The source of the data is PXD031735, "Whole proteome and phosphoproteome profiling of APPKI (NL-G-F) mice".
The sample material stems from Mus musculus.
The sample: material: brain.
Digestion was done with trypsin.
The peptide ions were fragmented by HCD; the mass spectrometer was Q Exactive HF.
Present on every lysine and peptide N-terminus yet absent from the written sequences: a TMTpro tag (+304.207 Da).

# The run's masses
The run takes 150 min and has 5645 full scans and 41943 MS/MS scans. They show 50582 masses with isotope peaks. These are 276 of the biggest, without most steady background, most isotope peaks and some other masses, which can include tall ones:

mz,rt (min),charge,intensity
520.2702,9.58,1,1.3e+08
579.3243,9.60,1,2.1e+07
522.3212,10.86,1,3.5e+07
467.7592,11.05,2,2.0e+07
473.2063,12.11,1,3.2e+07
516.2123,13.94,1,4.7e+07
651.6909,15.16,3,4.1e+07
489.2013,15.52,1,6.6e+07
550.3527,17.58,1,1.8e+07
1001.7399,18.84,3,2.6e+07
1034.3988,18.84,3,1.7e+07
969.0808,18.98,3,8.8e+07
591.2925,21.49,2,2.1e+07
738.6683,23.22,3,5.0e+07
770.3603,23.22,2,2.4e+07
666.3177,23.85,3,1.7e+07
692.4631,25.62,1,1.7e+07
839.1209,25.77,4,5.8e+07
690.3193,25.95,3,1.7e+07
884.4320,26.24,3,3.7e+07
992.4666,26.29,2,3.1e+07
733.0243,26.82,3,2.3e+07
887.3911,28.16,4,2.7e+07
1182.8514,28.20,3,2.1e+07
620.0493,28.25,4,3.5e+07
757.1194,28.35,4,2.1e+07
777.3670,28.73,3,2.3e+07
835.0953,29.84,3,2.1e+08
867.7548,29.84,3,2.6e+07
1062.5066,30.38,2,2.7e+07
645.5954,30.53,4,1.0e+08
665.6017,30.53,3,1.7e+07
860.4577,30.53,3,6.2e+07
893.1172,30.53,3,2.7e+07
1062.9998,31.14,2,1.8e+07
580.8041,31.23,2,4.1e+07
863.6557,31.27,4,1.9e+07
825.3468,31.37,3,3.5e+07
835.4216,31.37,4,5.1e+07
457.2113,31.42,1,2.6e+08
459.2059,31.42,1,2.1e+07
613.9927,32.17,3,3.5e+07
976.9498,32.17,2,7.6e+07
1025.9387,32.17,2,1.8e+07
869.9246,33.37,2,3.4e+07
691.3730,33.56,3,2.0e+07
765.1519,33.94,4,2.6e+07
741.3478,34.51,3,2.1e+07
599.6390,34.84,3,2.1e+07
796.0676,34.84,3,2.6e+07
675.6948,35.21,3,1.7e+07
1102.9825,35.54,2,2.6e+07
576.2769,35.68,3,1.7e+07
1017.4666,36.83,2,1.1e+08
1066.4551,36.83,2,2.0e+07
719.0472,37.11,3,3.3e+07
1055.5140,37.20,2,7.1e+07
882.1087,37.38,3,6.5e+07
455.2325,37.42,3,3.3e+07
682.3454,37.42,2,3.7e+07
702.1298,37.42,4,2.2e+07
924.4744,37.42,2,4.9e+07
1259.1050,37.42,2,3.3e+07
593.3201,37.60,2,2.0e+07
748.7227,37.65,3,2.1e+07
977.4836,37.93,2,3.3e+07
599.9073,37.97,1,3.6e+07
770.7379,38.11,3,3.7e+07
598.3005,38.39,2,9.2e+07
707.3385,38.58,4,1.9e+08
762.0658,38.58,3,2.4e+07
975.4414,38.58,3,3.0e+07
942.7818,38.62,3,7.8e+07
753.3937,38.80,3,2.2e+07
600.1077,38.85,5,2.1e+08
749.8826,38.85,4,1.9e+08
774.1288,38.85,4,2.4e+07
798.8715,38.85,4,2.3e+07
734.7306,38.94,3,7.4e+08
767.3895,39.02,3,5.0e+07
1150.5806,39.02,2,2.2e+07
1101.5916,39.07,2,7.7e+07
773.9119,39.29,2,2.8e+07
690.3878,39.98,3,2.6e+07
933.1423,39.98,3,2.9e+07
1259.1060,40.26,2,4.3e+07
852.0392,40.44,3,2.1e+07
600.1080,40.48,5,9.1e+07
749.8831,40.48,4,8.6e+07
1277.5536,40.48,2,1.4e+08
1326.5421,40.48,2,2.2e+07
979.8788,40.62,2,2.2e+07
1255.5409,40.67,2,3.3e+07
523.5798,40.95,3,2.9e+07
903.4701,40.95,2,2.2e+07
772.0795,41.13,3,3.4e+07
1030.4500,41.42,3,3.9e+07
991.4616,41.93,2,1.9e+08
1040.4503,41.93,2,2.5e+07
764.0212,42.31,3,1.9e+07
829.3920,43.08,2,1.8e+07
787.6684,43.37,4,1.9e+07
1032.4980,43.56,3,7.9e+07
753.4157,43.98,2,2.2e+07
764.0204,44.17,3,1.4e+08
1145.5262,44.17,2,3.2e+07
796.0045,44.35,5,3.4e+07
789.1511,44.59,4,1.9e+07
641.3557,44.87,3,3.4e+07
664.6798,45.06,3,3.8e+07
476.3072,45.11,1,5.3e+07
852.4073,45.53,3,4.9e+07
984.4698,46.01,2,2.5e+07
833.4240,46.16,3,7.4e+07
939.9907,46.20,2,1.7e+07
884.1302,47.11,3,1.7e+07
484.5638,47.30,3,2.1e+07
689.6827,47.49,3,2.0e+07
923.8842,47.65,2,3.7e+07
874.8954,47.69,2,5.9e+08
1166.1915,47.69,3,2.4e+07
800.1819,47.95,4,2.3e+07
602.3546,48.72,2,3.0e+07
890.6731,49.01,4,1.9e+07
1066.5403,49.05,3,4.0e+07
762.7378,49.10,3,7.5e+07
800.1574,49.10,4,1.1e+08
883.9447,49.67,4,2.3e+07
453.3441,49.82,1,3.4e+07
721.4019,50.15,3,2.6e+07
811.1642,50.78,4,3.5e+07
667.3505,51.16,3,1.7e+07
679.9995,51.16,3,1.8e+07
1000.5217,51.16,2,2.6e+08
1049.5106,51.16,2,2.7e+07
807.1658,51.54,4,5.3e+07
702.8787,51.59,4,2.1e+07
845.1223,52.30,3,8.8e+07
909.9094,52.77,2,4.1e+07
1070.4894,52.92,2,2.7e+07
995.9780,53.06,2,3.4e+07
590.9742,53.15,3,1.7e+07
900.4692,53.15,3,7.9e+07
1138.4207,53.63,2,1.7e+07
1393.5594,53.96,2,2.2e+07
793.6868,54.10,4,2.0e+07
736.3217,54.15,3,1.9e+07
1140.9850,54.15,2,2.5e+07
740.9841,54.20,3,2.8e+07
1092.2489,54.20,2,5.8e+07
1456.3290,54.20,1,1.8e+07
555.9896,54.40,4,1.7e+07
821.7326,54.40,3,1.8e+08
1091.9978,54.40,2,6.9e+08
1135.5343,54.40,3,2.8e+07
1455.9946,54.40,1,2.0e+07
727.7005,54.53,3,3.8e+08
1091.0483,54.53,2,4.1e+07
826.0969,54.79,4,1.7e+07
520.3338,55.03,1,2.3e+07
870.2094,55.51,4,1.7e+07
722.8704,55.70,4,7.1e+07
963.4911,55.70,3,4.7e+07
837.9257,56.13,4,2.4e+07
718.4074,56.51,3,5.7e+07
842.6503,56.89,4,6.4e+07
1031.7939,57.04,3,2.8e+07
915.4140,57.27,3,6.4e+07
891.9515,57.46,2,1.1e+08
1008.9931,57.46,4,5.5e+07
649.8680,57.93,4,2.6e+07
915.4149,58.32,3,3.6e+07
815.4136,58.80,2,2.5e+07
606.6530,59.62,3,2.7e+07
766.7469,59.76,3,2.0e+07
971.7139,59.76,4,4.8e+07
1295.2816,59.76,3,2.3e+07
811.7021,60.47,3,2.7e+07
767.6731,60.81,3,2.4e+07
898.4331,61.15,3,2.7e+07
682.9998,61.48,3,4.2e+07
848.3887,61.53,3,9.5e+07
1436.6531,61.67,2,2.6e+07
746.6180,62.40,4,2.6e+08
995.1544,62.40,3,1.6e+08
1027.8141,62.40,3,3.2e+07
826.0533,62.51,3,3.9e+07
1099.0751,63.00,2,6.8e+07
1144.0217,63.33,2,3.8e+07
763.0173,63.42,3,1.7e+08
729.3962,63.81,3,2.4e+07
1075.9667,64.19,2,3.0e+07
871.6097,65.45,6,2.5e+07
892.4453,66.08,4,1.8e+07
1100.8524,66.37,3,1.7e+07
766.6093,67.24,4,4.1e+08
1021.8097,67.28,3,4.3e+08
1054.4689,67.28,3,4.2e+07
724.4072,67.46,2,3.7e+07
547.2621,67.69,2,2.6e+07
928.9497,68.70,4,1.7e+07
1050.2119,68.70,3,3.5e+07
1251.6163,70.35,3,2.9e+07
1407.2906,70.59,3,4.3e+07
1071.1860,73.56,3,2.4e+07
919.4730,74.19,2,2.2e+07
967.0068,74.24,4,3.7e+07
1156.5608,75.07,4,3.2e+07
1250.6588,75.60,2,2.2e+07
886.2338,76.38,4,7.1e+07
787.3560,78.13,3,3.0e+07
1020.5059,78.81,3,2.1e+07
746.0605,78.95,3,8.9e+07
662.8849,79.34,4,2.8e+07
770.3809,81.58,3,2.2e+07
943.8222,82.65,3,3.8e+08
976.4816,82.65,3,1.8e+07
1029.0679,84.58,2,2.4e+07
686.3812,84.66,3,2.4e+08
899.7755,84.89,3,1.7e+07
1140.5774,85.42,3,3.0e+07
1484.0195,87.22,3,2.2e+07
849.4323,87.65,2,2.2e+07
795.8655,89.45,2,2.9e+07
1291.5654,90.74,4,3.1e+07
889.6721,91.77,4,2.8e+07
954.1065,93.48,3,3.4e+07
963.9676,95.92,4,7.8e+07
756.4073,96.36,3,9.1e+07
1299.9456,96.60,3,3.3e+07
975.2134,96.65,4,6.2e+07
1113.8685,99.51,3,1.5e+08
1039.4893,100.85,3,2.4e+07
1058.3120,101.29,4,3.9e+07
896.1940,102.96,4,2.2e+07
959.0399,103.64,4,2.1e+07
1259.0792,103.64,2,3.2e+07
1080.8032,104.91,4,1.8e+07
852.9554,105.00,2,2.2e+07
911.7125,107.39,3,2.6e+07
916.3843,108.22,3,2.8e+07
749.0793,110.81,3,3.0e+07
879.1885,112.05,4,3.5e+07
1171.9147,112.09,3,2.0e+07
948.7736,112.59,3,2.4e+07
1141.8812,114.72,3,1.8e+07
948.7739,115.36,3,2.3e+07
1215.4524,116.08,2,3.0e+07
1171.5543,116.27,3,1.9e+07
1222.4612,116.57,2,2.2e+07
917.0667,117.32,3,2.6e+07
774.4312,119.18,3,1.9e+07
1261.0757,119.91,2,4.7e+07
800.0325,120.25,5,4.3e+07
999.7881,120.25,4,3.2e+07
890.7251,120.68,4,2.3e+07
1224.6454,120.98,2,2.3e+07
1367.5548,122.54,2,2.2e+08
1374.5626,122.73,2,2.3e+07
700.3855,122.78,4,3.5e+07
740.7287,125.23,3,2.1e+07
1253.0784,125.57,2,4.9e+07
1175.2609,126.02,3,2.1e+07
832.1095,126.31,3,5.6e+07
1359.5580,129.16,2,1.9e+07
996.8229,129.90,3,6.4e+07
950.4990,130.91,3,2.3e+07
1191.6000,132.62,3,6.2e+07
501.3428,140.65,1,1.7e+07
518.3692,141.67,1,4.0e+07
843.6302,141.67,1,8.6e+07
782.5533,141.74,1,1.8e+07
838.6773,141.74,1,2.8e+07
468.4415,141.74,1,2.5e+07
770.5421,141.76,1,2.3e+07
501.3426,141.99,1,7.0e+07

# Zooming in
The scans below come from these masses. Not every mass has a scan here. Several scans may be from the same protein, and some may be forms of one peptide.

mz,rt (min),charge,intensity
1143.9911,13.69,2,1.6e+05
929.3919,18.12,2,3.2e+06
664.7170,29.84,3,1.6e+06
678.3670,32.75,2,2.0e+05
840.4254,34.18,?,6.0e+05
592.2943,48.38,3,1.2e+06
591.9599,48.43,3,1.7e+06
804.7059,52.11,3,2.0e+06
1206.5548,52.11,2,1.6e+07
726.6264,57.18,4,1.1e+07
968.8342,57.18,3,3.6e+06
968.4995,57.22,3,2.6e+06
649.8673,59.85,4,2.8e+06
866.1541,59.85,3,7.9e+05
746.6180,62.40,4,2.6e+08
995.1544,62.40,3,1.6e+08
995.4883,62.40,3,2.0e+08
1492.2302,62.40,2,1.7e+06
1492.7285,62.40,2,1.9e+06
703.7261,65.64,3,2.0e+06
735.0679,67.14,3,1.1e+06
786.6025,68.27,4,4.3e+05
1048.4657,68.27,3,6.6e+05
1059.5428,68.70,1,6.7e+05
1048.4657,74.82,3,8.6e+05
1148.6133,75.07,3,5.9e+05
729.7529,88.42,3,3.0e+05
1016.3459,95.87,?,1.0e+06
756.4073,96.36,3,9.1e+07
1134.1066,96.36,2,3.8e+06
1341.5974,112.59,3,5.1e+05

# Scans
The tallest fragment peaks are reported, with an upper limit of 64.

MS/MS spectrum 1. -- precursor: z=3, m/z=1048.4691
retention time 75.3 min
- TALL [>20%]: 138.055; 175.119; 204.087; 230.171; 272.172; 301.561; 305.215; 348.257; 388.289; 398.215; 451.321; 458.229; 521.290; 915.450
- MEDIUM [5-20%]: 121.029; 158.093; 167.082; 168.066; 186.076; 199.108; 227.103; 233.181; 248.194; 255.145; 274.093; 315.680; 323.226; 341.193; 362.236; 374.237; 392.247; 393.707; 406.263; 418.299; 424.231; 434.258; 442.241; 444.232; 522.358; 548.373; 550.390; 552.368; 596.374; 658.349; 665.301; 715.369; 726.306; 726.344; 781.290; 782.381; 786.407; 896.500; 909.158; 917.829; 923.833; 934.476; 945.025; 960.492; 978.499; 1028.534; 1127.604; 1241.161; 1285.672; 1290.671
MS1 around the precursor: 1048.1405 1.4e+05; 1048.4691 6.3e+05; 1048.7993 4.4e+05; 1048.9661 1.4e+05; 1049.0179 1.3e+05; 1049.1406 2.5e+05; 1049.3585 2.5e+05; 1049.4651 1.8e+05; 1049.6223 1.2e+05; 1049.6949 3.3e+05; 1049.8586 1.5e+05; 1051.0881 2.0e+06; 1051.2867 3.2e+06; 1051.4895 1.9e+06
Labelled peaks:
  158.093 y1-NH3
  175.119 y1
  255.145 y2-NH3
  272.172 y2
  305.215 whole tag
  341.193 y3-H3PO4
  393.707 b5^2+
  406.263 b1
  442.241 y4-H3PO4
  458.229 b6^2+
  521.290 b2
  658.349 b3
  715.369 b4
  781.290 y7-H3PO4
  786.407 b5
  915.450 b6
  1028.534 b7
  1127.604 b8
Peptide: TDHGAEIVY[Phospho]KS[Phospho]PVVS[Phospho]GDTS[Phospho]PR [leaning]; TDHGAEIVYKS[Phospho]PVVS[Phospho]GDT[Phospho]S[Phospho]PR [doubtful]
From: Microtubule-associated protein tau (Mapt, P10637)

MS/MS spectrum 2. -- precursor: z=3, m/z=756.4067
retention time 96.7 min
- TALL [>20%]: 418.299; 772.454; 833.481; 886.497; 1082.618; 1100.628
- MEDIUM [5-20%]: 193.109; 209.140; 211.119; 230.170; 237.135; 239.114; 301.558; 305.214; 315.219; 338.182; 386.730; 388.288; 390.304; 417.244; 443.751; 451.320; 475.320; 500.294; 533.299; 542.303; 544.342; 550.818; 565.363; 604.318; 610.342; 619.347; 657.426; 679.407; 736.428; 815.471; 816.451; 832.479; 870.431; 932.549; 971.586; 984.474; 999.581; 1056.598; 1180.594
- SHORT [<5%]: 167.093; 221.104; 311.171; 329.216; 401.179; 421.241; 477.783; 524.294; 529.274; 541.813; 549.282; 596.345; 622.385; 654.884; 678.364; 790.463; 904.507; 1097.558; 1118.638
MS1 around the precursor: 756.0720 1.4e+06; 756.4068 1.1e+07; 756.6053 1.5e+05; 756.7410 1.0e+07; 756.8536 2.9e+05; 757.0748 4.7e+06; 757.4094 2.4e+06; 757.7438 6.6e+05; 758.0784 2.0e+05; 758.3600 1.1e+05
Labelled peaks:
  209.140 internal HV-CO
  211.119 internal TH-CO
  221.104 internal TH-H2O
  237.135 internal HV
  239.114 internal TH
  305.214 whole tag
  311.171 internal VPGG
  338.182 internal THV
  390.304 a1
  417.244 y6^2+
  418.299 b1
  451.320 y1
  475.320 b2
  544.342 b3-H3PO4
  565.363 y2
  619.347 b9-H3PO4^2+
  622.385 y3
  657.426 b4-H3PO4
  679.407 y4
  736.428 y5
  772.454 b5-H3PO4
  816.451 y6-NH3
  833.481 y6
  870.431 b5
  886.497 b6-H3PO4
  932.549 y7
  984.474 b6
  999.581 b7-H3PO4
  1097.558 b7
  1100.628 b8-H3PO4
  1180.594 b8-H2O
Peptide: IGS[Phospho]LDNITHVPGGGNK [confident]
From: Microtubule-associated protein tau (Mapt, P10637)

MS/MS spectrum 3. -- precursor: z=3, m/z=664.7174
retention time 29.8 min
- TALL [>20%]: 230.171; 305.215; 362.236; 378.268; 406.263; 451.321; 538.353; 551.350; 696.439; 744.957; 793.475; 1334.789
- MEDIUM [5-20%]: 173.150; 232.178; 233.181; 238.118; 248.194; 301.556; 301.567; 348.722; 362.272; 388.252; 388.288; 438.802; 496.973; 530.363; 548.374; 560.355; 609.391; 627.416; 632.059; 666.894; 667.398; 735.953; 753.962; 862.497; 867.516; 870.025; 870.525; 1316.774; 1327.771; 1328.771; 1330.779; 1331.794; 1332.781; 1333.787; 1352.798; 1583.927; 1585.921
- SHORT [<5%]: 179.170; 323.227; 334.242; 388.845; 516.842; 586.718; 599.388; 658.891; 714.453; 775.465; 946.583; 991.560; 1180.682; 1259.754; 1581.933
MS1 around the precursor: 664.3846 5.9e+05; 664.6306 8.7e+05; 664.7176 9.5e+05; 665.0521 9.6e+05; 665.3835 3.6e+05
Labelled peaks:
  305.215 whole tag
  378.268 a1
  406.263 b1
  451.321 y1
  516.842 b4^2+
  530.363 internal PK
  538.353 y2
  551.350 b5-H3PO4^2+
  609.391 y3
  627.416 internal PPK
  632.059 parent-H3PO4^3+
  744.957 y9-H3PO4^2+
  775.465 y5-H2O
  793.475 y5
  862.497 y6-H3PO4
Peptide: TPPKS[Phospho]PSASK [confident]
From: Microtubule-associated protein tau (Mapt, P10637)

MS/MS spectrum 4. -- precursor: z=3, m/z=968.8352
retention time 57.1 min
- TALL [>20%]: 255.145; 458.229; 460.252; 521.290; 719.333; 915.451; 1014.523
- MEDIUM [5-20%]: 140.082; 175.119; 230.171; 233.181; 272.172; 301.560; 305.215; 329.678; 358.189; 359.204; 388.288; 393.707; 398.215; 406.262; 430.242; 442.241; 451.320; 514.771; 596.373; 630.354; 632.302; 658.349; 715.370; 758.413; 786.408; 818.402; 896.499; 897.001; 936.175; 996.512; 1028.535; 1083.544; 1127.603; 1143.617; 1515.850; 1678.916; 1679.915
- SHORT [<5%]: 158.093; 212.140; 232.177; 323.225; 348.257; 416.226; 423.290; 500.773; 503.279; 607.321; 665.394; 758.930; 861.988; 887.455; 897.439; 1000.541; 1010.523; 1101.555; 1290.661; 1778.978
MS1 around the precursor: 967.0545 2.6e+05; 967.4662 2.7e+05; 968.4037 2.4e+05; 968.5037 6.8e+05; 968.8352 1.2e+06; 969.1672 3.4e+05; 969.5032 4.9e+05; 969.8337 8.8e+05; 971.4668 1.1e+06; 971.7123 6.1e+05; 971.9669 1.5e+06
Labelled peaks:
  158.093 y1-NH3
  175.119 y1
  255.145 y2-NH3
  272.172 y2
  305.215 whole tag
  329.678 b3^2+
  358.189 b4^2+
  359.204 y3
  393.707 b5^2+
  406.262 b1
  442.241 y4-H2O
  458.229 b6^2+
  460.252 y4
  503.279 b2-H2O
  514.771 b7^2+
  521.290 b2
  596.373 internal YK
  630.354 a3
  632.302 y6
  658.349 b3
  715.370 b4
  719.333 y7
  758.413 a5
  786.408 b5
  818.402 y8
  861.988 b10^2+
  887.455 a6
  896.499 b11-H3PO4^2+
  897.001 b11-H3PO4^2+ isotope
  897.439 b6-H2O
  915.451 b6
  996.512 y10-H2O
  1000.541 a7
  1010.523 b7-H2O
  1014.523 y10
  1028.535 b7
  1083.544 y11-H3PO4
  1127.603 b8
  1290.661 b9
  1515.850 y12-H3PO4
  1678.916 y13-H3PO4
  1679.915 y13-H3PO4 isotope
Peptide: TDHGAEIVYKS[Phospho]PVVSGDTSPR picked at isotope +1 [confident]
From: Microtubule-associated protein tau (Mapt, P10637)

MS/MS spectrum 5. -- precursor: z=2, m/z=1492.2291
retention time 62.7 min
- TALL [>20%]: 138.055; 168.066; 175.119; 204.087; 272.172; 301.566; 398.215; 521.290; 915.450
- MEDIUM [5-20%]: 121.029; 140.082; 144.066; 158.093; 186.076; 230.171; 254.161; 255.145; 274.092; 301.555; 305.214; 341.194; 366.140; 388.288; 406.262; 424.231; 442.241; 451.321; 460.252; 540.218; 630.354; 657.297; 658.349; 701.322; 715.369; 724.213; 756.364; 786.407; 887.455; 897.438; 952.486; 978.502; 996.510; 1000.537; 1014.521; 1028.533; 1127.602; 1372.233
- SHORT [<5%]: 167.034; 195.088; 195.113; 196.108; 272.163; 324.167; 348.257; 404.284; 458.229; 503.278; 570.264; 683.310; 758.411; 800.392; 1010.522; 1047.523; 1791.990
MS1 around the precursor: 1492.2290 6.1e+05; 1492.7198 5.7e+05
Labelled peaks:
  158.093 y1-NH3
  175.119 y1
  195.088 internal HG
  254.161 y2-H2O
  255.145 y2-NH3
  272.172 y2
  305.214 whole tag
  341.194 y3-H3PO4
  406.262 b1
  442.241 y4-H3PO4
  503.278 b2-H2O
  521.290 b2
  540.218 y4
  630.354 a3
  658.349 b3
  701.322 y7-H3PO4
  715.369 b4
  758.411 a5
  786.407 b5
  800.392 y8-H3PO4
  887.455 a6
  897.438 b6-H2O
  915.450 b6
  996.510 y10-H3PO4
  1000.537 a7
  1010.522 b7-H2O
  1028.533 b7
  1127.602 b8
  1791.990 b11-H3PO4
Peptide: TDHGAEIVYKS[Phospho]PVVSGDTS[Phospho]PR [fairly confident]
From: Microtubule-associated protein tau (Mapt, P10637)

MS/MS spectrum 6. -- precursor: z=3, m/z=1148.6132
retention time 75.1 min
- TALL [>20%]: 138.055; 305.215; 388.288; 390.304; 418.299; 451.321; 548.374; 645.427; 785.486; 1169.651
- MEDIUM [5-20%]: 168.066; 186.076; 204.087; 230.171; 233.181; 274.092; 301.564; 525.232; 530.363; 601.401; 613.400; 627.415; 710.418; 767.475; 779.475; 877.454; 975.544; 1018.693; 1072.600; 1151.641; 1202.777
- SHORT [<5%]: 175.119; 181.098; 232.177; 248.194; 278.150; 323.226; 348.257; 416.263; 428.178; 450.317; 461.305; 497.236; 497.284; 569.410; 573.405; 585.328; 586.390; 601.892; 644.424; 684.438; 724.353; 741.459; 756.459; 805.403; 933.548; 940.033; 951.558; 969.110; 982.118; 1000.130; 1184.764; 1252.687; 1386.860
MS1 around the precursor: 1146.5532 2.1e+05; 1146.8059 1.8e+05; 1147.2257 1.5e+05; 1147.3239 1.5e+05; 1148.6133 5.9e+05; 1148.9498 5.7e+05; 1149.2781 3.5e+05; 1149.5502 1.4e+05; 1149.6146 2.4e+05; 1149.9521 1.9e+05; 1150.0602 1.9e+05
Labelled peaks:
  305.215 whole tag
  390.304 a1
  418.299 b1
  428.178 internal PGSGE
  451.321 y1
  525.232 internal PPGSGE
  530.363 y2-H2O
  548.374 y2
  585.328 y9^2+
  586.390 b3
  601.401 internal PAK
  601.892 b6-H3PO4^2+
  627.415 y3-H2O
  645.427 y3
  756.459 y4-H2O
  975.544 y7
  1018.693 b4
  1072.600 y8
  1151.641 y9-H2O
  1169.651 y9
  1202.777 b6-H3PO4
  1252.687 y10-H3PO4
Peptide: IPAKTT[Phospho]PS[Phospho]PKT[Phospho]PPGSGEPPK [leaning]; IPAKT[Phospho]TPS[Phospho]PKT[Phospho]PPGSGEPPK [doubtful]
From: Microtubule-associated protein tau (Mapt, P10637)

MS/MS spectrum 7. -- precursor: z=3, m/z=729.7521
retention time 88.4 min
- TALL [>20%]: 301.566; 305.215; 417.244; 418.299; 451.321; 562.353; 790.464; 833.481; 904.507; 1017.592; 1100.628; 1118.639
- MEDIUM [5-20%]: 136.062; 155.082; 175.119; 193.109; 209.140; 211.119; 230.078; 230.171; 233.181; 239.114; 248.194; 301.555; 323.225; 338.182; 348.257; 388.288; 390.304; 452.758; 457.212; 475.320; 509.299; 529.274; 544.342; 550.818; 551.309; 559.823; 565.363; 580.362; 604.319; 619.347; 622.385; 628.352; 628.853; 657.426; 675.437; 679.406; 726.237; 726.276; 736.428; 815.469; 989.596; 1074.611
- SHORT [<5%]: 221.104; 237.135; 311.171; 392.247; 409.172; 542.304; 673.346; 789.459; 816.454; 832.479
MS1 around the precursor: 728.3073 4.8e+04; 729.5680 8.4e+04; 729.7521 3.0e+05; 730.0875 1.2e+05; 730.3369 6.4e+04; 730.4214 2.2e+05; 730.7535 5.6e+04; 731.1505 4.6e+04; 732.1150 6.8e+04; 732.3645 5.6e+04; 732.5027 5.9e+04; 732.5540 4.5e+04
Relative to scan 2, the neutral mass is about 79.96 Da lighter. Recurring here: that scan's b2, y1, y2, y3, y4, y5, y6 and y6^2+. Moved by the same mass: scan 2's b5 to 790.464, b6 to 904.507, b7 to 1017.592.
Labelled peaks:
  155.082 internal PG
  209.140 internal HV-CO
  211.119 internal TH-CO
  221.104 internal TH-H2O
  230.078 internal DN
  237.135 internal HV
  239.114 internal TH
  305.215 whole tag
  311.171 internal VPGG
  338.182 internal THV
  390.304 a1
  417.244 y6^2+
  418.299 b1
  451.321 y1
  475.320 b2
  544.342 b3-H2O
  562.353 b3
  565.363 y2
  619.347 b9-H2O^2+
  622.385 y3
  628.352 b9^2+
  628.853 b9^2+ isotope
  657.426 b4-H2O
  675.437 b4
  679.406 y4
  736.428 y5
  790.464 b5
  816.454 y6-NH3
  833.481 y6
  904.507 b6
  989.596 a7
  1017.592 b7
  1100.628 b8-H2O
  1118.639 b8
Peptide: IGSLDNITHVPGGGNK [confident]
From: Microtubule-associated protein tau (Mapt, P10637)

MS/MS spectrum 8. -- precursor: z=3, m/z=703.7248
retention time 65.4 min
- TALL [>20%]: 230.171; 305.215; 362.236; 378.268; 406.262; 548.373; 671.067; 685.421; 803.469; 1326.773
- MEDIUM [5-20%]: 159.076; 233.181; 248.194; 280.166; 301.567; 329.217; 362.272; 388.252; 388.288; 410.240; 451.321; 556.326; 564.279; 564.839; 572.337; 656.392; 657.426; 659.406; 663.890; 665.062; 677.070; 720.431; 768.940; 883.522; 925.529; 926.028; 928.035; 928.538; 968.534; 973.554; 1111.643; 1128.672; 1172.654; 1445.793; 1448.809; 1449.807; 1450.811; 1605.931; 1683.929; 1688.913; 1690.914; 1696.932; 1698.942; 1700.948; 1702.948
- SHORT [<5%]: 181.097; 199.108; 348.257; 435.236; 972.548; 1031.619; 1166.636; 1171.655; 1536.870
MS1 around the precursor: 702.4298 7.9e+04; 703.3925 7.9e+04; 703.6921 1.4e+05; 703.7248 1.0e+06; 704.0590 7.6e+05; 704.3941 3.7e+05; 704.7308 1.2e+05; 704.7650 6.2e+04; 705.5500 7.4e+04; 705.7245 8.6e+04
Labelled peaks:
  181.097 internal PT-H2O
  199.108 internal PT
  305.215 whole tag
  378.268 a1
  406.262 b1
  451.321 y1
  548.373 y2
  556.326 y7-NH3^2+
  564.839 y7^2+
  572.337 b3-H3PO4
  659.406 y3-H2O
  663.890 y9^2+
  671.067 parent-H3PO4^3+
  685.421 b4-H3PO4
  720.431 y10^2+
  803.469 y12-H3PO4^2+
  883.522 b6-H3PO4
  1031.619 y6
  1111.643 y7-NH3
  1128.672 y7
  1326.773 y9
  1605.931 y12-H3PO4
Peptide: TPS[Phospho]LPTPPTREPK [confident]
From: Microtubule-associated protein tau (Mapt, P10637)

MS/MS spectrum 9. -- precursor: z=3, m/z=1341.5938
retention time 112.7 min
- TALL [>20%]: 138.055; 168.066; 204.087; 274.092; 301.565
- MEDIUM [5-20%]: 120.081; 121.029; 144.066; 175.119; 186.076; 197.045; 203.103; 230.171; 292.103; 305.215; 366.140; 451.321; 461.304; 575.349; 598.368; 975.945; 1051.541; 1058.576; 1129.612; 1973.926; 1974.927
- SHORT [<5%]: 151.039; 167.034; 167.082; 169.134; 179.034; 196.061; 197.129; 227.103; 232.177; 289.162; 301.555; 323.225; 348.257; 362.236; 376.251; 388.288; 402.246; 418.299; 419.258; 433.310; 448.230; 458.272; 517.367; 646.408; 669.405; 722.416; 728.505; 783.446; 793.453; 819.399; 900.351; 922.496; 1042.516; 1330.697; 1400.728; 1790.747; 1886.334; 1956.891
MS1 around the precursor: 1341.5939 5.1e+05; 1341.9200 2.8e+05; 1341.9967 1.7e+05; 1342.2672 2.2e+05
Labelled peaks:
  120.081 imm. F
  175.119 y1
  289.162 y2
  305.215 whole tag
  362.236 b1
  402.246 y3
  433.310 a2
  461.304 b2
  575.349 b3
  598.368 y5
  669.405 y6
  722.416 b4
  783.446 y7
  793.453 b5
  819.399 b12^2+
  922.496 b6
  975.945 b15-H3PO4^2+
  1051.541 b7
  1058.576 y10
  1129.612 y11
  1400.728 y14
  1956.891 y19-NH3
  1973.926 y19
  1974.927 y19 isotope
Peptide: GVNFAEEPMRSDS[Phospho]EN[Deamidated]GEEEEAAEAGAFNAPVINR picked at isotope +1 [fairly confident]
From: cAMP-dependent protein kinase type II-beta regulatory subunit (Prkar2b, P31324)

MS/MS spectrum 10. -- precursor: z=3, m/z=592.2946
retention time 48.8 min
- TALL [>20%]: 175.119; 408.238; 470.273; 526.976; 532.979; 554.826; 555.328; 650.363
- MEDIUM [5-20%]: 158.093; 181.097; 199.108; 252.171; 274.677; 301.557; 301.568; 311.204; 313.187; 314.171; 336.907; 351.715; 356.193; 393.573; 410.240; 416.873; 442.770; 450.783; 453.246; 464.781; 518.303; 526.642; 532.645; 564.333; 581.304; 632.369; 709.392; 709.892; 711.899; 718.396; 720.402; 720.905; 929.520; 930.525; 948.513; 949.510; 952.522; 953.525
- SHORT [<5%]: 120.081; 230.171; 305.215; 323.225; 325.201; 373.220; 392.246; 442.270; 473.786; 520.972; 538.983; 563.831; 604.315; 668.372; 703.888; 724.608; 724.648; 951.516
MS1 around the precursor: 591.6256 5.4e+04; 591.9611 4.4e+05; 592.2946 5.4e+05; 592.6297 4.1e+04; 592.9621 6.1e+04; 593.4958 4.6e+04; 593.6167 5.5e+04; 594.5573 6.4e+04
Labelled peaks:
  158.093 y1-NH3
  175.119 y1
  274.677 b2^2+
  305.215 whole tag
  325.201 b3^2+
  356.193 y3-NH3
  373.220 y3
  392.246 b1
  408.238 b5-H3PO4^2+
  453.246 y4-NH3
  464.781 b6-H3PO4^2+
  470.273 y4
  632.369 b3-NH3
  650.363 y6-H3PO4
Peptide: SRTPS[Phospho]LPT[Phospho]PPTR picked at isotope +1 [tentative]
From: Microtubule-associated protein tau (Mapt, P10637), if the peptide is right

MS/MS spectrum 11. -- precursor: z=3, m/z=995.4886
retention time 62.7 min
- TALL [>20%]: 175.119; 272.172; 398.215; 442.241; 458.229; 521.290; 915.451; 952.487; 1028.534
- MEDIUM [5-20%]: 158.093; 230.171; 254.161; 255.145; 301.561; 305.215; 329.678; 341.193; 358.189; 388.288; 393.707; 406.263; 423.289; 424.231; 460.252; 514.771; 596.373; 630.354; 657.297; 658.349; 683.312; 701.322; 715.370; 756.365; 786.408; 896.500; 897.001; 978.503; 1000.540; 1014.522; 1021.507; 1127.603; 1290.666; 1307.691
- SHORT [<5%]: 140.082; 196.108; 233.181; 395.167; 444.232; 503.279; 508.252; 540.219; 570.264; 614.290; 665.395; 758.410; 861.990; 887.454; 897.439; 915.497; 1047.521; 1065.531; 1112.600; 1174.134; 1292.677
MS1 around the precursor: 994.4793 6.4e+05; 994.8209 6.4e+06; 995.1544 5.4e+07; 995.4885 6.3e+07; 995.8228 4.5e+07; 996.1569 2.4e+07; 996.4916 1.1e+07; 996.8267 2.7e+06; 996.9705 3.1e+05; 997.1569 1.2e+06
Labelled peaks:
  158.093 y1-NH3
  175.119 y1
  254.161 y2-H2O
  255.145 y2-NH3
  272.172 y2
  305.215 whole tag
  329.678 b3^2+
  341.193 y3-H3PO4
  358.189 b4^2+
  393.707 b5^2+
  395.167 internal HGAE
  406.263 b1
  442.241 y4-H3PO4
  458.229 b6^2+
  503.279 b2-H2O
  514.771 b7^2+
  521.290 b2
  540.219 y4
  596.373 internal YK
  614.290 y6-H3PO4
  630.354 a3
  658.349 b3
  701.322 y7-H3PO4
  715.370 b4
  758.410 a5
  786.408 b5
  861.990 b10^2+
  887.454 a6
  896.500 b11-H3PO4^2+
  897.001 b11-H3PO4^2+ isotope
  897.439 b6-H2O
  915.451 b6
  1000.540 a7
  1028.534 b7
  1127.603 b8
  1290.666 b9
Peptide: TDHGAEIVYKS[Phospho]PVVSGDTS[Phospho]PR picked at isotope +1 [confident]
From: Microtubule-associated protein tau (Mapt, P10637)

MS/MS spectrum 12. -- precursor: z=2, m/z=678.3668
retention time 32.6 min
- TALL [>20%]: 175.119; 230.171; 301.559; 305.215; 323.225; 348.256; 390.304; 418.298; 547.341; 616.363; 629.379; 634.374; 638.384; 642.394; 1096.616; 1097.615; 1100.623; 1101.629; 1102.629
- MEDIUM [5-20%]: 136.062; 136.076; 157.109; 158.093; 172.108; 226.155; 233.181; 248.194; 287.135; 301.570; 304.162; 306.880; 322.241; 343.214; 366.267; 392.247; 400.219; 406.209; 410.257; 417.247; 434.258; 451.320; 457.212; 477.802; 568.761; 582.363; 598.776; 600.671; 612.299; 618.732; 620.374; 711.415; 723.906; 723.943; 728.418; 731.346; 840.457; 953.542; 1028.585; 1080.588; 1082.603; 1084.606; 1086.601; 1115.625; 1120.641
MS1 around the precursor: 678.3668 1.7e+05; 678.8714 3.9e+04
Labelled peaks: none
Peptide: no peptide assigned

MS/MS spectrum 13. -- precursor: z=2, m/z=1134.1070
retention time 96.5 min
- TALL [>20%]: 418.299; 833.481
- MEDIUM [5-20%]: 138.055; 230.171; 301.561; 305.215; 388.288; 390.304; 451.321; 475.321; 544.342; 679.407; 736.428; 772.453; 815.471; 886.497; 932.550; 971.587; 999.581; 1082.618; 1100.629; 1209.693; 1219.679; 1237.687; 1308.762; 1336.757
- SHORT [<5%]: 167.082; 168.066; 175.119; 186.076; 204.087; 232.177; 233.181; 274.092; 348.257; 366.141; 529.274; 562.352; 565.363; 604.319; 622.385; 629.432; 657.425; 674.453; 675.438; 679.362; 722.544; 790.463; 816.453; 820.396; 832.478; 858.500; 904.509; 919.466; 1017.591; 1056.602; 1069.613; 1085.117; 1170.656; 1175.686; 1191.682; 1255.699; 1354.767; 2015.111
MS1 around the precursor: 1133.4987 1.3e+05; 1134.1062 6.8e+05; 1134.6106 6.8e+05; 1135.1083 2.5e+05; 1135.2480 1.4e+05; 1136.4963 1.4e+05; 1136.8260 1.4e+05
Same neutral mass as scan 2, in a different charge state and at about the same time. A modification may sit on another residue here, which would move the fragments between the two sites. Shared peaks include scan 2's b2, y1, y2, y3, y4, y5, y6 and y7.
Labelled peaks:
  305.215 whole tag
  390.304 a1
  418.299 b1
  451.321 y1
  475.321 b2
  544.342 b3-H2O
  562.352 b3
  565.363 y2
  622.385 y3
  657.425 b4-H2O
  675.438 b4
  679.407 y4
  736.428 y5
  772.453 b5-H2O
  790.463 b5
  816.453 y6-NH3
  833.481 y6
  886.497 b6-H2O
  904.509 b6
  932.550 y7
  999.581 b7-H2O
  1017.591 b7
  1069.613 y8
  1085.117 parent-H3PO4^2+
  1100.629 b8-H3PO4
  1237.687 b9-H3PO4
  1336.757 b10-H3PO4
Peptide: IGSLDNIT[Phospho]HVPGGGNK [fairly confident]; IGS[Phospho]LDNITHVPGGGNK [doubtful]
From: Microtubule-associated protein tau (Mapt, P10637)

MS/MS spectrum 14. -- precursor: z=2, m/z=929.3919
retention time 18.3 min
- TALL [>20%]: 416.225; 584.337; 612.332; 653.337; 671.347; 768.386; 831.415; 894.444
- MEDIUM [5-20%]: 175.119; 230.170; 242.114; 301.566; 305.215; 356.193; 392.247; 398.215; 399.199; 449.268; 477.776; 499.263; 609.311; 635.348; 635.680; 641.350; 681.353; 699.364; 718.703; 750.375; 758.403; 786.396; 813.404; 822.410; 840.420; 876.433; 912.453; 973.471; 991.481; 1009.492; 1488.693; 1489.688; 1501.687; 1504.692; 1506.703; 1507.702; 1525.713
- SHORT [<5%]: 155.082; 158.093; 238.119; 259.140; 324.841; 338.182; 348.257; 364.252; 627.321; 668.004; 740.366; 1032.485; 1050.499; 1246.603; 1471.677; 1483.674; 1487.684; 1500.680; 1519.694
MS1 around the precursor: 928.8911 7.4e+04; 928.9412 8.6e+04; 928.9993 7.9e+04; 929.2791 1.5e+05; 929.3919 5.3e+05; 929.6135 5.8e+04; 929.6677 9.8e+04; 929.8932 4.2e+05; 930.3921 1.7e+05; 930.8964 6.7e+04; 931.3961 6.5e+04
Labelled peaks:
  155.082 internal PG
  158.093 y1-NH3
  175.119 y1
  242.114 internal SPG
  305.215 whole tag
  364.252 a1
  392.247 b1
  398.215 y4-H2O
  399.199 y4-NH3
  416.225 y4
  449.268 b2
  499.263 y5-H3PO4
  584.337 a3
  612.332 b3
  653.337 y7-H3PO4
  681.353 b4-H2O
  699.364 b4
  758.403 a5
  768.386 b5-H2O
  786.396 b5
  1009.492 b8-H3PO4
Peptide: SGYSSPGS[Phospho]PGT[Phospho]PGSR [tentative]; SGYSS[Phospho]PGSPGT[Phospho]PGSR [tentative]
From: Microtubule-associated protein tau (Mapt, P10637)

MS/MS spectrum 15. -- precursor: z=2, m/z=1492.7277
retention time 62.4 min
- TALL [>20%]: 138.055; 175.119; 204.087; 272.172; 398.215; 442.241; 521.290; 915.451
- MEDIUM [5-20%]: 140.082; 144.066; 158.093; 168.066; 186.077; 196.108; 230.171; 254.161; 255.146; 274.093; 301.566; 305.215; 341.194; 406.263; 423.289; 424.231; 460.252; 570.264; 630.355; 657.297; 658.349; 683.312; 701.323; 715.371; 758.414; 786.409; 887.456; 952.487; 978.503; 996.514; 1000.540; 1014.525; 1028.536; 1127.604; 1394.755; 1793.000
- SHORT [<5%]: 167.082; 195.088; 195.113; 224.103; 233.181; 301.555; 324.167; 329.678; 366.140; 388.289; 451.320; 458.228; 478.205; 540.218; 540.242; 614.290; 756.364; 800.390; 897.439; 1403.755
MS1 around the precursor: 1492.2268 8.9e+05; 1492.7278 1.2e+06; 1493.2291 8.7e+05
Labelled peaks:
  158.093 y1-NH3
  175.119 y1
  195.088 internal HG
  254.161 y2-H2O
  255.146 y2-NH3
  272.172 y2
  305.215 whole tag
  341.194 y3-H3PO4
  406.263 b1
  442.241 y4-H3PO4
  521.290 b2
  540.218 y4
  614.290 y6-H3PO4
  630.355 a3
  658.349 b3
  701.323 y7-H3PO4
  715.371 b4
  758.414 a5
  786.409 b5
  800.390 y8-H3PO4
  887.456 a6
  897.439 b6-H2O
  915.451 b6
  996.514 y10-H3PO4
  1000.540 a7
  1028.536 b7
  1127.604 b8
Peptide: TDHGAEIVYKS[Phospho]PVVSGDTS[Phospho]PR picked at isotope +1 [fairly confident]; TDHGAEIVY[Phospho]KSPVVSGDTS[Phospho]PR picked at isotope +1 [doubtful]
From: Microtubule-associated protein tau (Mapt, P10637)

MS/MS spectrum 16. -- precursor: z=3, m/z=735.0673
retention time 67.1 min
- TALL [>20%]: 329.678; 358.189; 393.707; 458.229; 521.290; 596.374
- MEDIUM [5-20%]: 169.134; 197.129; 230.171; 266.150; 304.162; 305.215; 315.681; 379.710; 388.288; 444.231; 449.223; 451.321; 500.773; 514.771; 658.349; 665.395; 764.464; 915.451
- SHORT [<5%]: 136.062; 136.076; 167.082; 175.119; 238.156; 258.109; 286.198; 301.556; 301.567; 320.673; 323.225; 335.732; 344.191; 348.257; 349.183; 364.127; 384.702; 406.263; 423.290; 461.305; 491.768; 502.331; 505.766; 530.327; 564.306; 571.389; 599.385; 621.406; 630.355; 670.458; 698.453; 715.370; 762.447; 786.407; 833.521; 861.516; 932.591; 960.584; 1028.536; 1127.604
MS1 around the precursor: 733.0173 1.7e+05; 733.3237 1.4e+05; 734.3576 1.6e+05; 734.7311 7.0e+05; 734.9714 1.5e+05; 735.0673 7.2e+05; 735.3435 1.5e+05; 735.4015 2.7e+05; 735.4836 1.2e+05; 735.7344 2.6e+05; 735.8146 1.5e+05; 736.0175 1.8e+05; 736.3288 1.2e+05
Against scan 5, this peptide measures about 780.26 Da lighter. Recurring here: scan 5's b1, b2, b3, b4, b5, b6, b7 and b8.
Labelled peaks:
  136.076 imm. Y
  169.134 internal PV-CO
  197.129 internal PV
  258.109 internal GAE
  305.215 whole tag
  320.673 b3-H2O^2+
  329.678 b3^2+
  349.183 b4-H2O^2+
  358.189 b4^2+
  364.127 internal S[Phospho]PV
  384.702 b5-H2O^2+
  393.707 b5^2+
  406.263 b1
  449.223 b6-H2O^2+
  458.229 b6^2+
  505.766 b7-H2O^2+
  514.771 b7^2+
  521.290 b2
  564.306 b8^2+
  596.374 internal YK
  630.355 a3
  658.349 b3
  715.370 b4
  786.407 b5
  915.451 b6
  1028.536 b7
  1127.604 b8
Peptide: TDHGAEIVYKS[Phospho]PVV [leaning]; TDHGAEIVY[Phospho]KSPVV [doubtful]
From: Microtubule-associated protein tau (Mapt, P10637)

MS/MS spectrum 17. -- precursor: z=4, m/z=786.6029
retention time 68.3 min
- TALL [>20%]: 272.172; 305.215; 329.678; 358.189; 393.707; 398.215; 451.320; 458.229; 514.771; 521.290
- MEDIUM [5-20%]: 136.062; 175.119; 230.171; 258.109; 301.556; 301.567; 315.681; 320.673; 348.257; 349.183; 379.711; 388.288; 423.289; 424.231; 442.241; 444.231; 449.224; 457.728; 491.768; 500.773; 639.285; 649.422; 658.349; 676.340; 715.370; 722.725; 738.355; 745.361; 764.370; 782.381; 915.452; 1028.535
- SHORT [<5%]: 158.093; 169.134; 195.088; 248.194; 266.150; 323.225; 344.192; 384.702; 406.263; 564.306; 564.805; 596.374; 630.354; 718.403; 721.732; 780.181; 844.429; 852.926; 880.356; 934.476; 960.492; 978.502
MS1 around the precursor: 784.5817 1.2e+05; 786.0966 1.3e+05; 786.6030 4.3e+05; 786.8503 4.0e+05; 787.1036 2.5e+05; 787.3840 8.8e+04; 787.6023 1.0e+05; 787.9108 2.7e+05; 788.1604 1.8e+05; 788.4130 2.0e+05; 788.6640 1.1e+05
Relative to scan 5, this peptide measures about 159.94 Da heavier. Recurring here: scan 5's b1, b2, b3, b4, b6, b7, y1 and y2.
Labelled peaks:
  158.093 y1-NH3
  175.119 y1
  195.088 internal HG
  258.109 internal GAE
  272.172 y2
  305.215 whole tag
  320.673 b3-H2O^2+
  329.678 b3^2+
  349.183 b4-H2O^2+
  358.189 b4^2+
  384.702 b5-H2O^2+
  393.707 b5^2+
  406.263 b1
  442.241 y4-H3PO4
  449.224 b6-H2O^2+
  458.229 b6^2+
  514.771 b7^2+
  521.290 b2
  564.306 b8^2+
  564.805 b8^2+ isotope
  630.354 a3
  658.349 b3
  676.340 internal Y[Phospho]K
  715.370 b4
  880.356 y8-H3PO4
  915.452 b6
  1028.535 b7
Peptide: TDHGAEIVY[Phospho]KS[Phospho]PVVS[Phospho]GDTS[Phospho]PR [fairly confident]; TDHGAEIVY[Phospho]KS[Phospho]PVVS[Phospho]GDT[Phospho]SPR [doubtful]
From: Microtubule-associated protein tau (Mapt, P10637)

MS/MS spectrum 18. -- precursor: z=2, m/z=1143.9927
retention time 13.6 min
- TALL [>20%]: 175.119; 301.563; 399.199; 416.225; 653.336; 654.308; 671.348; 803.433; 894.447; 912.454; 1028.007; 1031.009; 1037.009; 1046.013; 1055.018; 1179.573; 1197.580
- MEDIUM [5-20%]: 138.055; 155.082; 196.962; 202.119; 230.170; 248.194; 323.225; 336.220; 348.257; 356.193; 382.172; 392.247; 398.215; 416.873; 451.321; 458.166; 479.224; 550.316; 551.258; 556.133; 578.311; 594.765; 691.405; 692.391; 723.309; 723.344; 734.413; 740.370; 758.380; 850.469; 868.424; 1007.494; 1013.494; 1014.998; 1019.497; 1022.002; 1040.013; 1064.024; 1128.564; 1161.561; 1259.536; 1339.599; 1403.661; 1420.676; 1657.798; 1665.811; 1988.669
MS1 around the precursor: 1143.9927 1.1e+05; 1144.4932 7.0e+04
Labelled peaks:
  175.119 y1
  392.247 b1
  398.215 y4-H2O
  399.199 y4-NH3
  416.225 y4
  550.316 a3
  578.311 b3
  653.336 y7-H2O
  671.348 y7
  734.413 b4
  740.370 y8-H2O
  758.380 y8
  803.433 b5-H3PO4
  894.447 y10-H2O
  912.454 y10
Peptide: SGERS[Phospho]GYSS[Phospho]PGSPGTPGSR [doubtful]; SGERSGYSS[Phospho]PGS[Phospho]PGTPGSR [doubtful]; SGERSGYS[Phospho]S[Phospho]PGSPGTPGSR [doubtful]; SGERSGY[Phospho]SS[Phospho]PGSPGTPGSR [doubtful]
From: Microtubule-associated protein tau (Mapt, P10637)

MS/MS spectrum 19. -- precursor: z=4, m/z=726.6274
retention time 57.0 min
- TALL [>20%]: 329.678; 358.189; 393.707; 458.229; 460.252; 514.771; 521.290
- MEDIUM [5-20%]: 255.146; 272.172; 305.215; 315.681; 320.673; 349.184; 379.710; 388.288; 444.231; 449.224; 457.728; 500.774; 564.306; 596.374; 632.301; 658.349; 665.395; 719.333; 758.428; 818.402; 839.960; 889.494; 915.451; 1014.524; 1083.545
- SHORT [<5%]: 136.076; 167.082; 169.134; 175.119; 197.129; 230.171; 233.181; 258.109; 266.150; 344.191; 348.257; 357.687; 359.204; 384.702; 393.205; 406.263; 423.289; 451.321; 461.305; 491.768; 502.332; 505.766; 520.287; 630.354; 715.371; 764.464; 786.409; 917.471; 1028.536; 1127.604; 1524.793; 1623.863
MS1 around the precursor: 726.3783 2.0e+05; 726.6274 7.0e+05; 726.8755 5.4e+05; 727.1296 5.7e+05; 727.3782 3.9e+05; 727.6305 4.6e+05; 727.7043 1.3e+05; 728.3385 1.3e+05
Compared with scan 5, the neutral mass is about 79.96 Da lighter. Shared peaks include that scan's b3, b4, b5, b6, b7, b8, y1 and y2. Moved by the same mass: that scan's y4 to 460.252.
Labelled peaks:
  136.076 imm. Y
  169.134 internal PV-CO
  175.119 y1
  197.129 internal PV
  255.146 y2-NH3
  258.109 internal GAE
  272.172 y2
  305.215 whole tag
  320.673 b3-H2O^2+
  329.678 b3^2+
  349.184 b4-H2O^2+
  358.189 b4^2+
  359.204 y3
  384.702 b5-H2O^2+
  393.707 b5^2+
  406.263 b1
  449.224 b6-H2O^2+
  458.229 b6^2+
  460.252 y4
  505.766 b7-H2O^2+
  514.771 b7^2+
  521.290 b2
  564.306 b8^2+
  596.374 internal YK
  630.354 a3
  632.301 y6
  658.349 b3
  715.371 b4
  719.333 y7
  758.428 y12-H3PO4^2+
  786.409 b5
  818.402 y8
  839.960 y13-H3PO4^2+
  889.494 y14-H3PO4^2+
  915.451 b6
  917.471 y9
  1014.524 y10
  1028.536 b7
  1083.545 y11-H3PO4
  1127.604 b8
Peptide: TDHGAEIVYKS[Phospho]PVVSGDTSPR [confident]
From: Microtubule-associated protein tau (Mapt, P10637)

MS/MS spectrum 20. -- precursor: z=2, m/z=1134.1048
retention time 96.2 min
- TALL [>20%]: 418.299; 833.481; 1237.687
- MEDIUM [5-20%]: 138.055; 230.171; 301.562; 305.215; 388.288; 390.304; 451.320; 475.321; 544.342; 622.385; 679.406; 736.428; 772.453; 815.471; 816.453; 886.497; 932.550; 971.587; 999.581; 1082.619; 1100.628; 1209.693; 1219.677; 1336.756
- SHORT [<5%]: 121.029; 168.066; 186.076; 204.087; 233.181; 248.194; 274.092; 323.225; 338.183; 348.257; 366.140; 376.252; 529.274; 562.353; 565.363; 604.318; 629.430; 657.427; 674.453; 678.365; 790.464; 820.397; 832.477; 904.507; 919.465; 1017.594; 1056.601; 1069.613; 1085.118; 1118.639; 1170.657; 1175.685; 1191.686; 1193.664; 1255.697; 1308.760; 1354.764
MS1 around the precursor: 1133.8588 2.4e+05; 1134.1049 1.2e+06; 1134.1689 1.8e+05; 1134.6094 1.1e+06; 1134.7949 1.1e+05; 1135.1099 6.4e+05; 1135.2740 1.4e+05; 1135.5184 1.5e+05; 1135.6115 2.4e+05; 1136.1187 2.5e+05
The same neutral mass as scan 2, in a different charge state and at about the same time. Shared peaks include scan 2's b2, y1, y2, y3, y4, y5, y6 and y7.
Labelled peaks:
  305.215 whole tag
  338.183 internal THV
  390.304 a1
  418.299 b1
  451.320 y1
  475.321 b2
  544.342 b3-H3PO4
  565.363 y2
  622.385 y3
  657.427 b4-H3PO4
  679.406 y4
  736.428 y5
  772.453 b5-H3PO4
  816.453 y6-NH3
  833.481 y6
  886.497 b6-H3PO4
  932.550 y7
  999.581 b7-H3PO4
  1069.613 y8
  1085.118 parent-H3PO4^2+
  1100.628 b8-H3PO4
  1170.657 y9
  1237.687 b9-H3PO4
  1336.756 b10-H3PO4
Peptide: IGS[Phospho]LDNITHVPGGGNK [leaning]; IGSLDNIT[Phospho]HVPGGGNK [doubtful]
From: Microtubule-associated protein tau (Mapt, P10637)

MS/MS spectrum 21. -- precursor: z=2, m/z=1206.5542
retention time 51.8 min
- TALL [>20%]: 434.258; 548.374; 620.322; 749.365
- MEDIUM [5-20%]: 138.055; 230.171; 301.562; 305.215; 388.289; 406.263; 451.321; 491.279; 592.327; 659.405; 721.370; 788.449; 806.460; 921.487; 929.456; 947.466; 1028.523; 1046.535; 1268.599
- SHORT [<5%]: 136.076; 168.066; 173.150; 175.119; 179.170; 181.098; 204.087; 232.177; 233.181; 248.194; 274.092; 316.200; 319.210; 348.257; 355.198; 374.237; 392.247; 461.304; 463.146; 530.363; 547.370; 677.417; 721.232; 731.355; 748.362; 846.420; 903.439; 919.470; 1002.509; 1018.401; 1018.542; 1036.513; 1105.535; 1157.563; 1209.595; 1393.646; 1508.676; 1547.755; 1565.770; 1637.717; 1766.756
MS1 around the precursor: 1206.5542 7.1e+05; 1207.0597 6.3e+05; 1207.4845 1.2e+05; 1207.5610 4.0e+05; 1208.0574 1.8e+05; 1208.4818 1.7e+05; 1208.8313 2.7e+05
Labelled peaks:
  136.076 imm. Y
  305.215 whole tag
  406.263 a1
  434.258 b1
  451.321 y1
  491.279 b2
  530.363 y2-H2O
  548.374 y2
  592.327 a3
  620.322 b3
  659.405 y3-H2O
  677.417 y3
  721.370 a4
  731.355 b4-H2O
  749.365 b4
  788.449 y4-H2O
  806.460 y4
  846.420 b5
  919.470 a6
  921.487 y5
  929.456 b6-H2O
  947.466 b6
  1018.542 a7
  1028.523 b7-H2O
  1036.513 y6
  1046.535 b7
  1105.535 y7-H3PO4
  1157.563 parent-H3PO4^2+
  1209.595 b8
  1268.599 y8-H3PO4
  1393.646 b10-H3PO4
  1508.676 b11-H3PO4
  1565.770 y11-H3PO4
  1637.717 b12-H3PO4
  1766.756 b13-H3PO4
Peptide: EGEEPTVYS[Phospho]DDEEPK [confident]
From: Membrane-associated progesterone receptor component 1 (Pgrmc1, O55022)

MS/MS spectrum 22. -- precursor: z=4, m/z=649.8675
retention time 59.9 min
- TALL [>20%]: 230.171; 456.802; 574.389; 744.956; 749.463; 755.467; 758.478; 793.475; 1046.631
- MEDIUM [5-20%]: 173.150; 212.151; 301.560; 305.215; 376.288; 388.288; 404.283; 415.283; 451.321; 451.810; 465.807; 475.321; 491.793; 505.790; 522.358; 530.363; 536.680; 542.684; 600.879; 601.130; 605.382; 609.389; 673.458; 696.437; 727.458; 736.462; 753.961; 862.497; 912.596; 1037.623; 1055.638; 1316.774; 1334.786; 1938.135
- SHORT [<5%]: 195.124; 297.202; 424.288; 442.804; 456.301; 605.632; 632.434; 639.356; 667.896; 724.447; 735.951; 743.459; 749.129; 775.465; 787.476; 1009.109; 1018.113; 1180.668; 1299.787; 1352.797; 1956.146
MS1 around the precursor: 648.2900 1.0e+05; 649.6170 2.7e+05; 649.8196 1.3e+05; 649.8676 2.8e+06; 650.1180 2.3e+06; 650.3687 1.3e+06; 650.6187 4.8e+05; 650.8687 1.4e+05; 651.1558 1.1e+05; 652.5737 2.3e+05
Against scan 3, the neutral mass is about 604.31 Da heavier. Shared peaks include scan 3's y1, y3 and y5.
Labelled peaks:
  305.215 whole tag
  376.288 a1
  404.283 b1
  415.283 b5^2+
  451.321 y1
  456.802 b6-H3PO4^2+
  475.321 b2
  505.790 b6^2+
  530.363 internal PK
  574.389 b3
  609.389 y3
  673.458 b4
  744.956 y9-H3PO4^2+
  775.465 y5-H2O
  793.475 y5
  862.497 y6-H3PO4
  912.596 b6-H3PO4
Peptide: VAVVRT[Phospho]PPKS[Phospho]PSASK [confident]
From: Microtubule-associated protein tau (Mapt, P10637)

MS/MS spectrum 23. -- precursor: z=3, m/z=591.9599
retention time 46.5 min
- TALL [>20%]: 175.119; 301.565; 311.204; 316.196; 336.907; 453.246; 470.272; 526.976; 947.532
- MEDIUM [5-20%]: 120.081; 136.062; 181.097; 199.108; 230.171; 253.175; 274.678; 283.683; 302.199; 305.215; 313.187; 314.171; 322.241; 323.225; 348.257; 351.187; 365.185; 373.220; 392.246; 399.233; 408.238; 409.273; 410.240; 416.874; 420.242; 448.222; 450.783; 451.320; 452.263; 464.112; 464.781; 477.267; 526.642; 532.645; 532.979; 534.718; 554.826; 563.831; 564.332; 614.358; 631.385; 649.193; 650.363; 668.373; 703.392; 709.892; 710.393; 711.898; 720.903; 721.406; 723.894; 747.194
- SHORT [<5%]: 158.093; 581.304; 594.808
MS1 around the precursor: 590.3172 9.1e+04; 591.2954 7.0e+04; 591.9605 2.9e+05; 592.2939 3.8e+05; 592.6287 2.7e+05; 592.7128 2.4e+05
Labelled peaks:
  158.093 y1-NH3
  175.119 y1
  181.097 internal PT-H2O
  199.108 internal PT
  274.678 b2^2+
  305.215 whole tag
  316.196 b3-H3PO4^2+
  365.185 b3^2+
  373.220 y3
  392.246 b1
  408.238 b5-H3PO4^2+
  448.222 b5-H2O^2+
  452.263 y4-H2O
  453.246 y4-NH3
  464.781 b6-H3PO4^2+
  470.272 y4
  631.385 b3-H3PO4
  650.363 y6-H3PO4
  947.532 y9-H3PO4
Peptide: SRT[Phospho]PSLPT[Phospho]PPTR [tentative]; SRT[Phospho]PS[Phospho]LPTPPTR [tentative]
From: Microtubule-associated protein tau (Mapt, P10637)

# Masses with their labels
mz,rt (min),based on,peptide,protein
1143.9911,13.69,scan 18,SGERS[Phospho]GYSS[Phospho]PGSPGTPGSR (site uncertain),Mapt
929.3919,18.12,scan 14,SGYSSPGS[Phospho]PGT[Phospho]PGSR (site uncertain),Mapt
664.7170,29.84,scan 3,TPPKS[Phospho]PSASK,Mapt
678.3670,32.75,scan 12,no label,-
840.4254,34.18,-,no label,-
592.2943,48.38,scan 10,SRTPS[Phospho]LPT[Phospho]PPTR picked at isotope +1 (uncertain),"Mapt, if the peptide is right"
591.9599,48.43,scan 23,SRT[Phospho]PSLPT[Phospho]PPTR (site uncertain),Mapt
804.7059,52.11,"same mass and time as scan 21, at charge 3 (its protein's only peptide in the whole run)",EGEEPTVYS[Phospho]DDEEPK,Pgrmc1 (rests on one peptide)
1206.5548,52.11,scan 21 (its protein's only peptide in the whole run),EGEEPTVYS[Phospho]DDEEPK,Pgrmc1 (rests on one peptide)
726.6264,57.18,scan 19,TDHGAEIVYKS[Phospho]PVVSGDTSPR,Mapt
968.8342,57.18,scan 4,TDHGAEIVYKS[Phospho]PVVSGDTSPR picked at isotope +1,Mapt
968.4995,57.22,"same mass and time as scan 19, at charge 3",TDHGAEIVYKS[Phospho]PVVSGDTSPR,Mapt
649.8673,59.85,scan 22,VAVVRT[Phospho]PPKS[Phospho]PSASK,Mapt
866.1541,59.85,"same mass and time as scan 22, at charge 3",VAVVRT[Phospho]PPKS[Phospho]PSASK,Mapt
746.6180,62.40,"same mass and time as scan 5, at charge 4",TDHGAEIVYKS[Phospho]PVVSGDTS[Phospho]PR,Mapt
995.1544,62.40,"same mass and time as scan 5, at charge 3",TDHGAEIVYKS[Phospho]PVVSGDTS[Phospho]PR,Mapt
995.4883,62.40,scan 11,TDHGAEIVYKS[Phospho]PVVSGDTS[Phospho]PR picked at isotope +1,Mapt
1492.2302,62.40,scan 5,TDHGAEIVYKS[Phospho]PVVSGDTS[Phospho]PR,Mapt
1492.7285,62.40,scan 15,TDHGAEIVYKS[Phospho]PVVSGDTS[Phospho]PR picked at isotope +1 (site uncertain),Mapt
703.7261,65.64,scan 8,TPS[Phospho]LPTPPTREPK,Mapt
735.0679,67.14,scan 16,TDHGAEIVYKS[Phospho]PVV (site uncertain),Mapt
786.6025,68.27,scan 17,TDHGAEIVY[Phospho]KS[Phospho]PVVS[Phospho]GDTS[Phospho]PR (site uncertain),Mapt
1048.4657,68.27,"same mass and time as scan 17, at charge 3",TDHGAEIVY[Phospho]KS[Phospho]PVVS[Phospho]GDTS[Phospho]PR (site uncertain),Mapt
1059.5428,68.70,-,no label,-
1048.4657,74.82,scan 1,TDHGAEIVY[Phospho]KS[Phospho]PVVS[Phospho]GDTS[Phospho]PR (site uncertain),Mapt
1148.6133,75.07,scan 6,IPAKTT[Phospho]PS[Phospho]PKT[Phospho]PPGSGEPPK (site uncertain),Mapt
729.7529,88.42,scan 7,IGSLDNITHVPGGGNK,Mapt
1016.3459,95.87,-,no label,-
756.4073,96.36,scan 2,IGS[Phospho]LDNITHVPGGGNK,Mapt
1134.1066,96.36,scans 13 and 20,IGSLDNIT[Phospho]HVPGGGNK (site uncertain),Mapt
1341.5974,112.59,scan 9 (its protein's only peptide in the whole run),GVNFAEEPMRSDS[Phospho]EN[Deamidated]GEEEEAAEAGAFNAPVINR picked at isotope +1,Prkar2b (rests on one peptide)

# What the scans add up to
- Scans 1, 2, 3, 4, 5, 6, 7, 8, 11, 13, 14, 15, 16, 17, 18, 19, 20, 22 and 23: 10 peptides of Microtubule-associated protein tau (Mapt, P10637). These scans cover residues 463-516, 518-532, 646-661 and 678-698 of its 733 residues. Scan 10 may belong here too.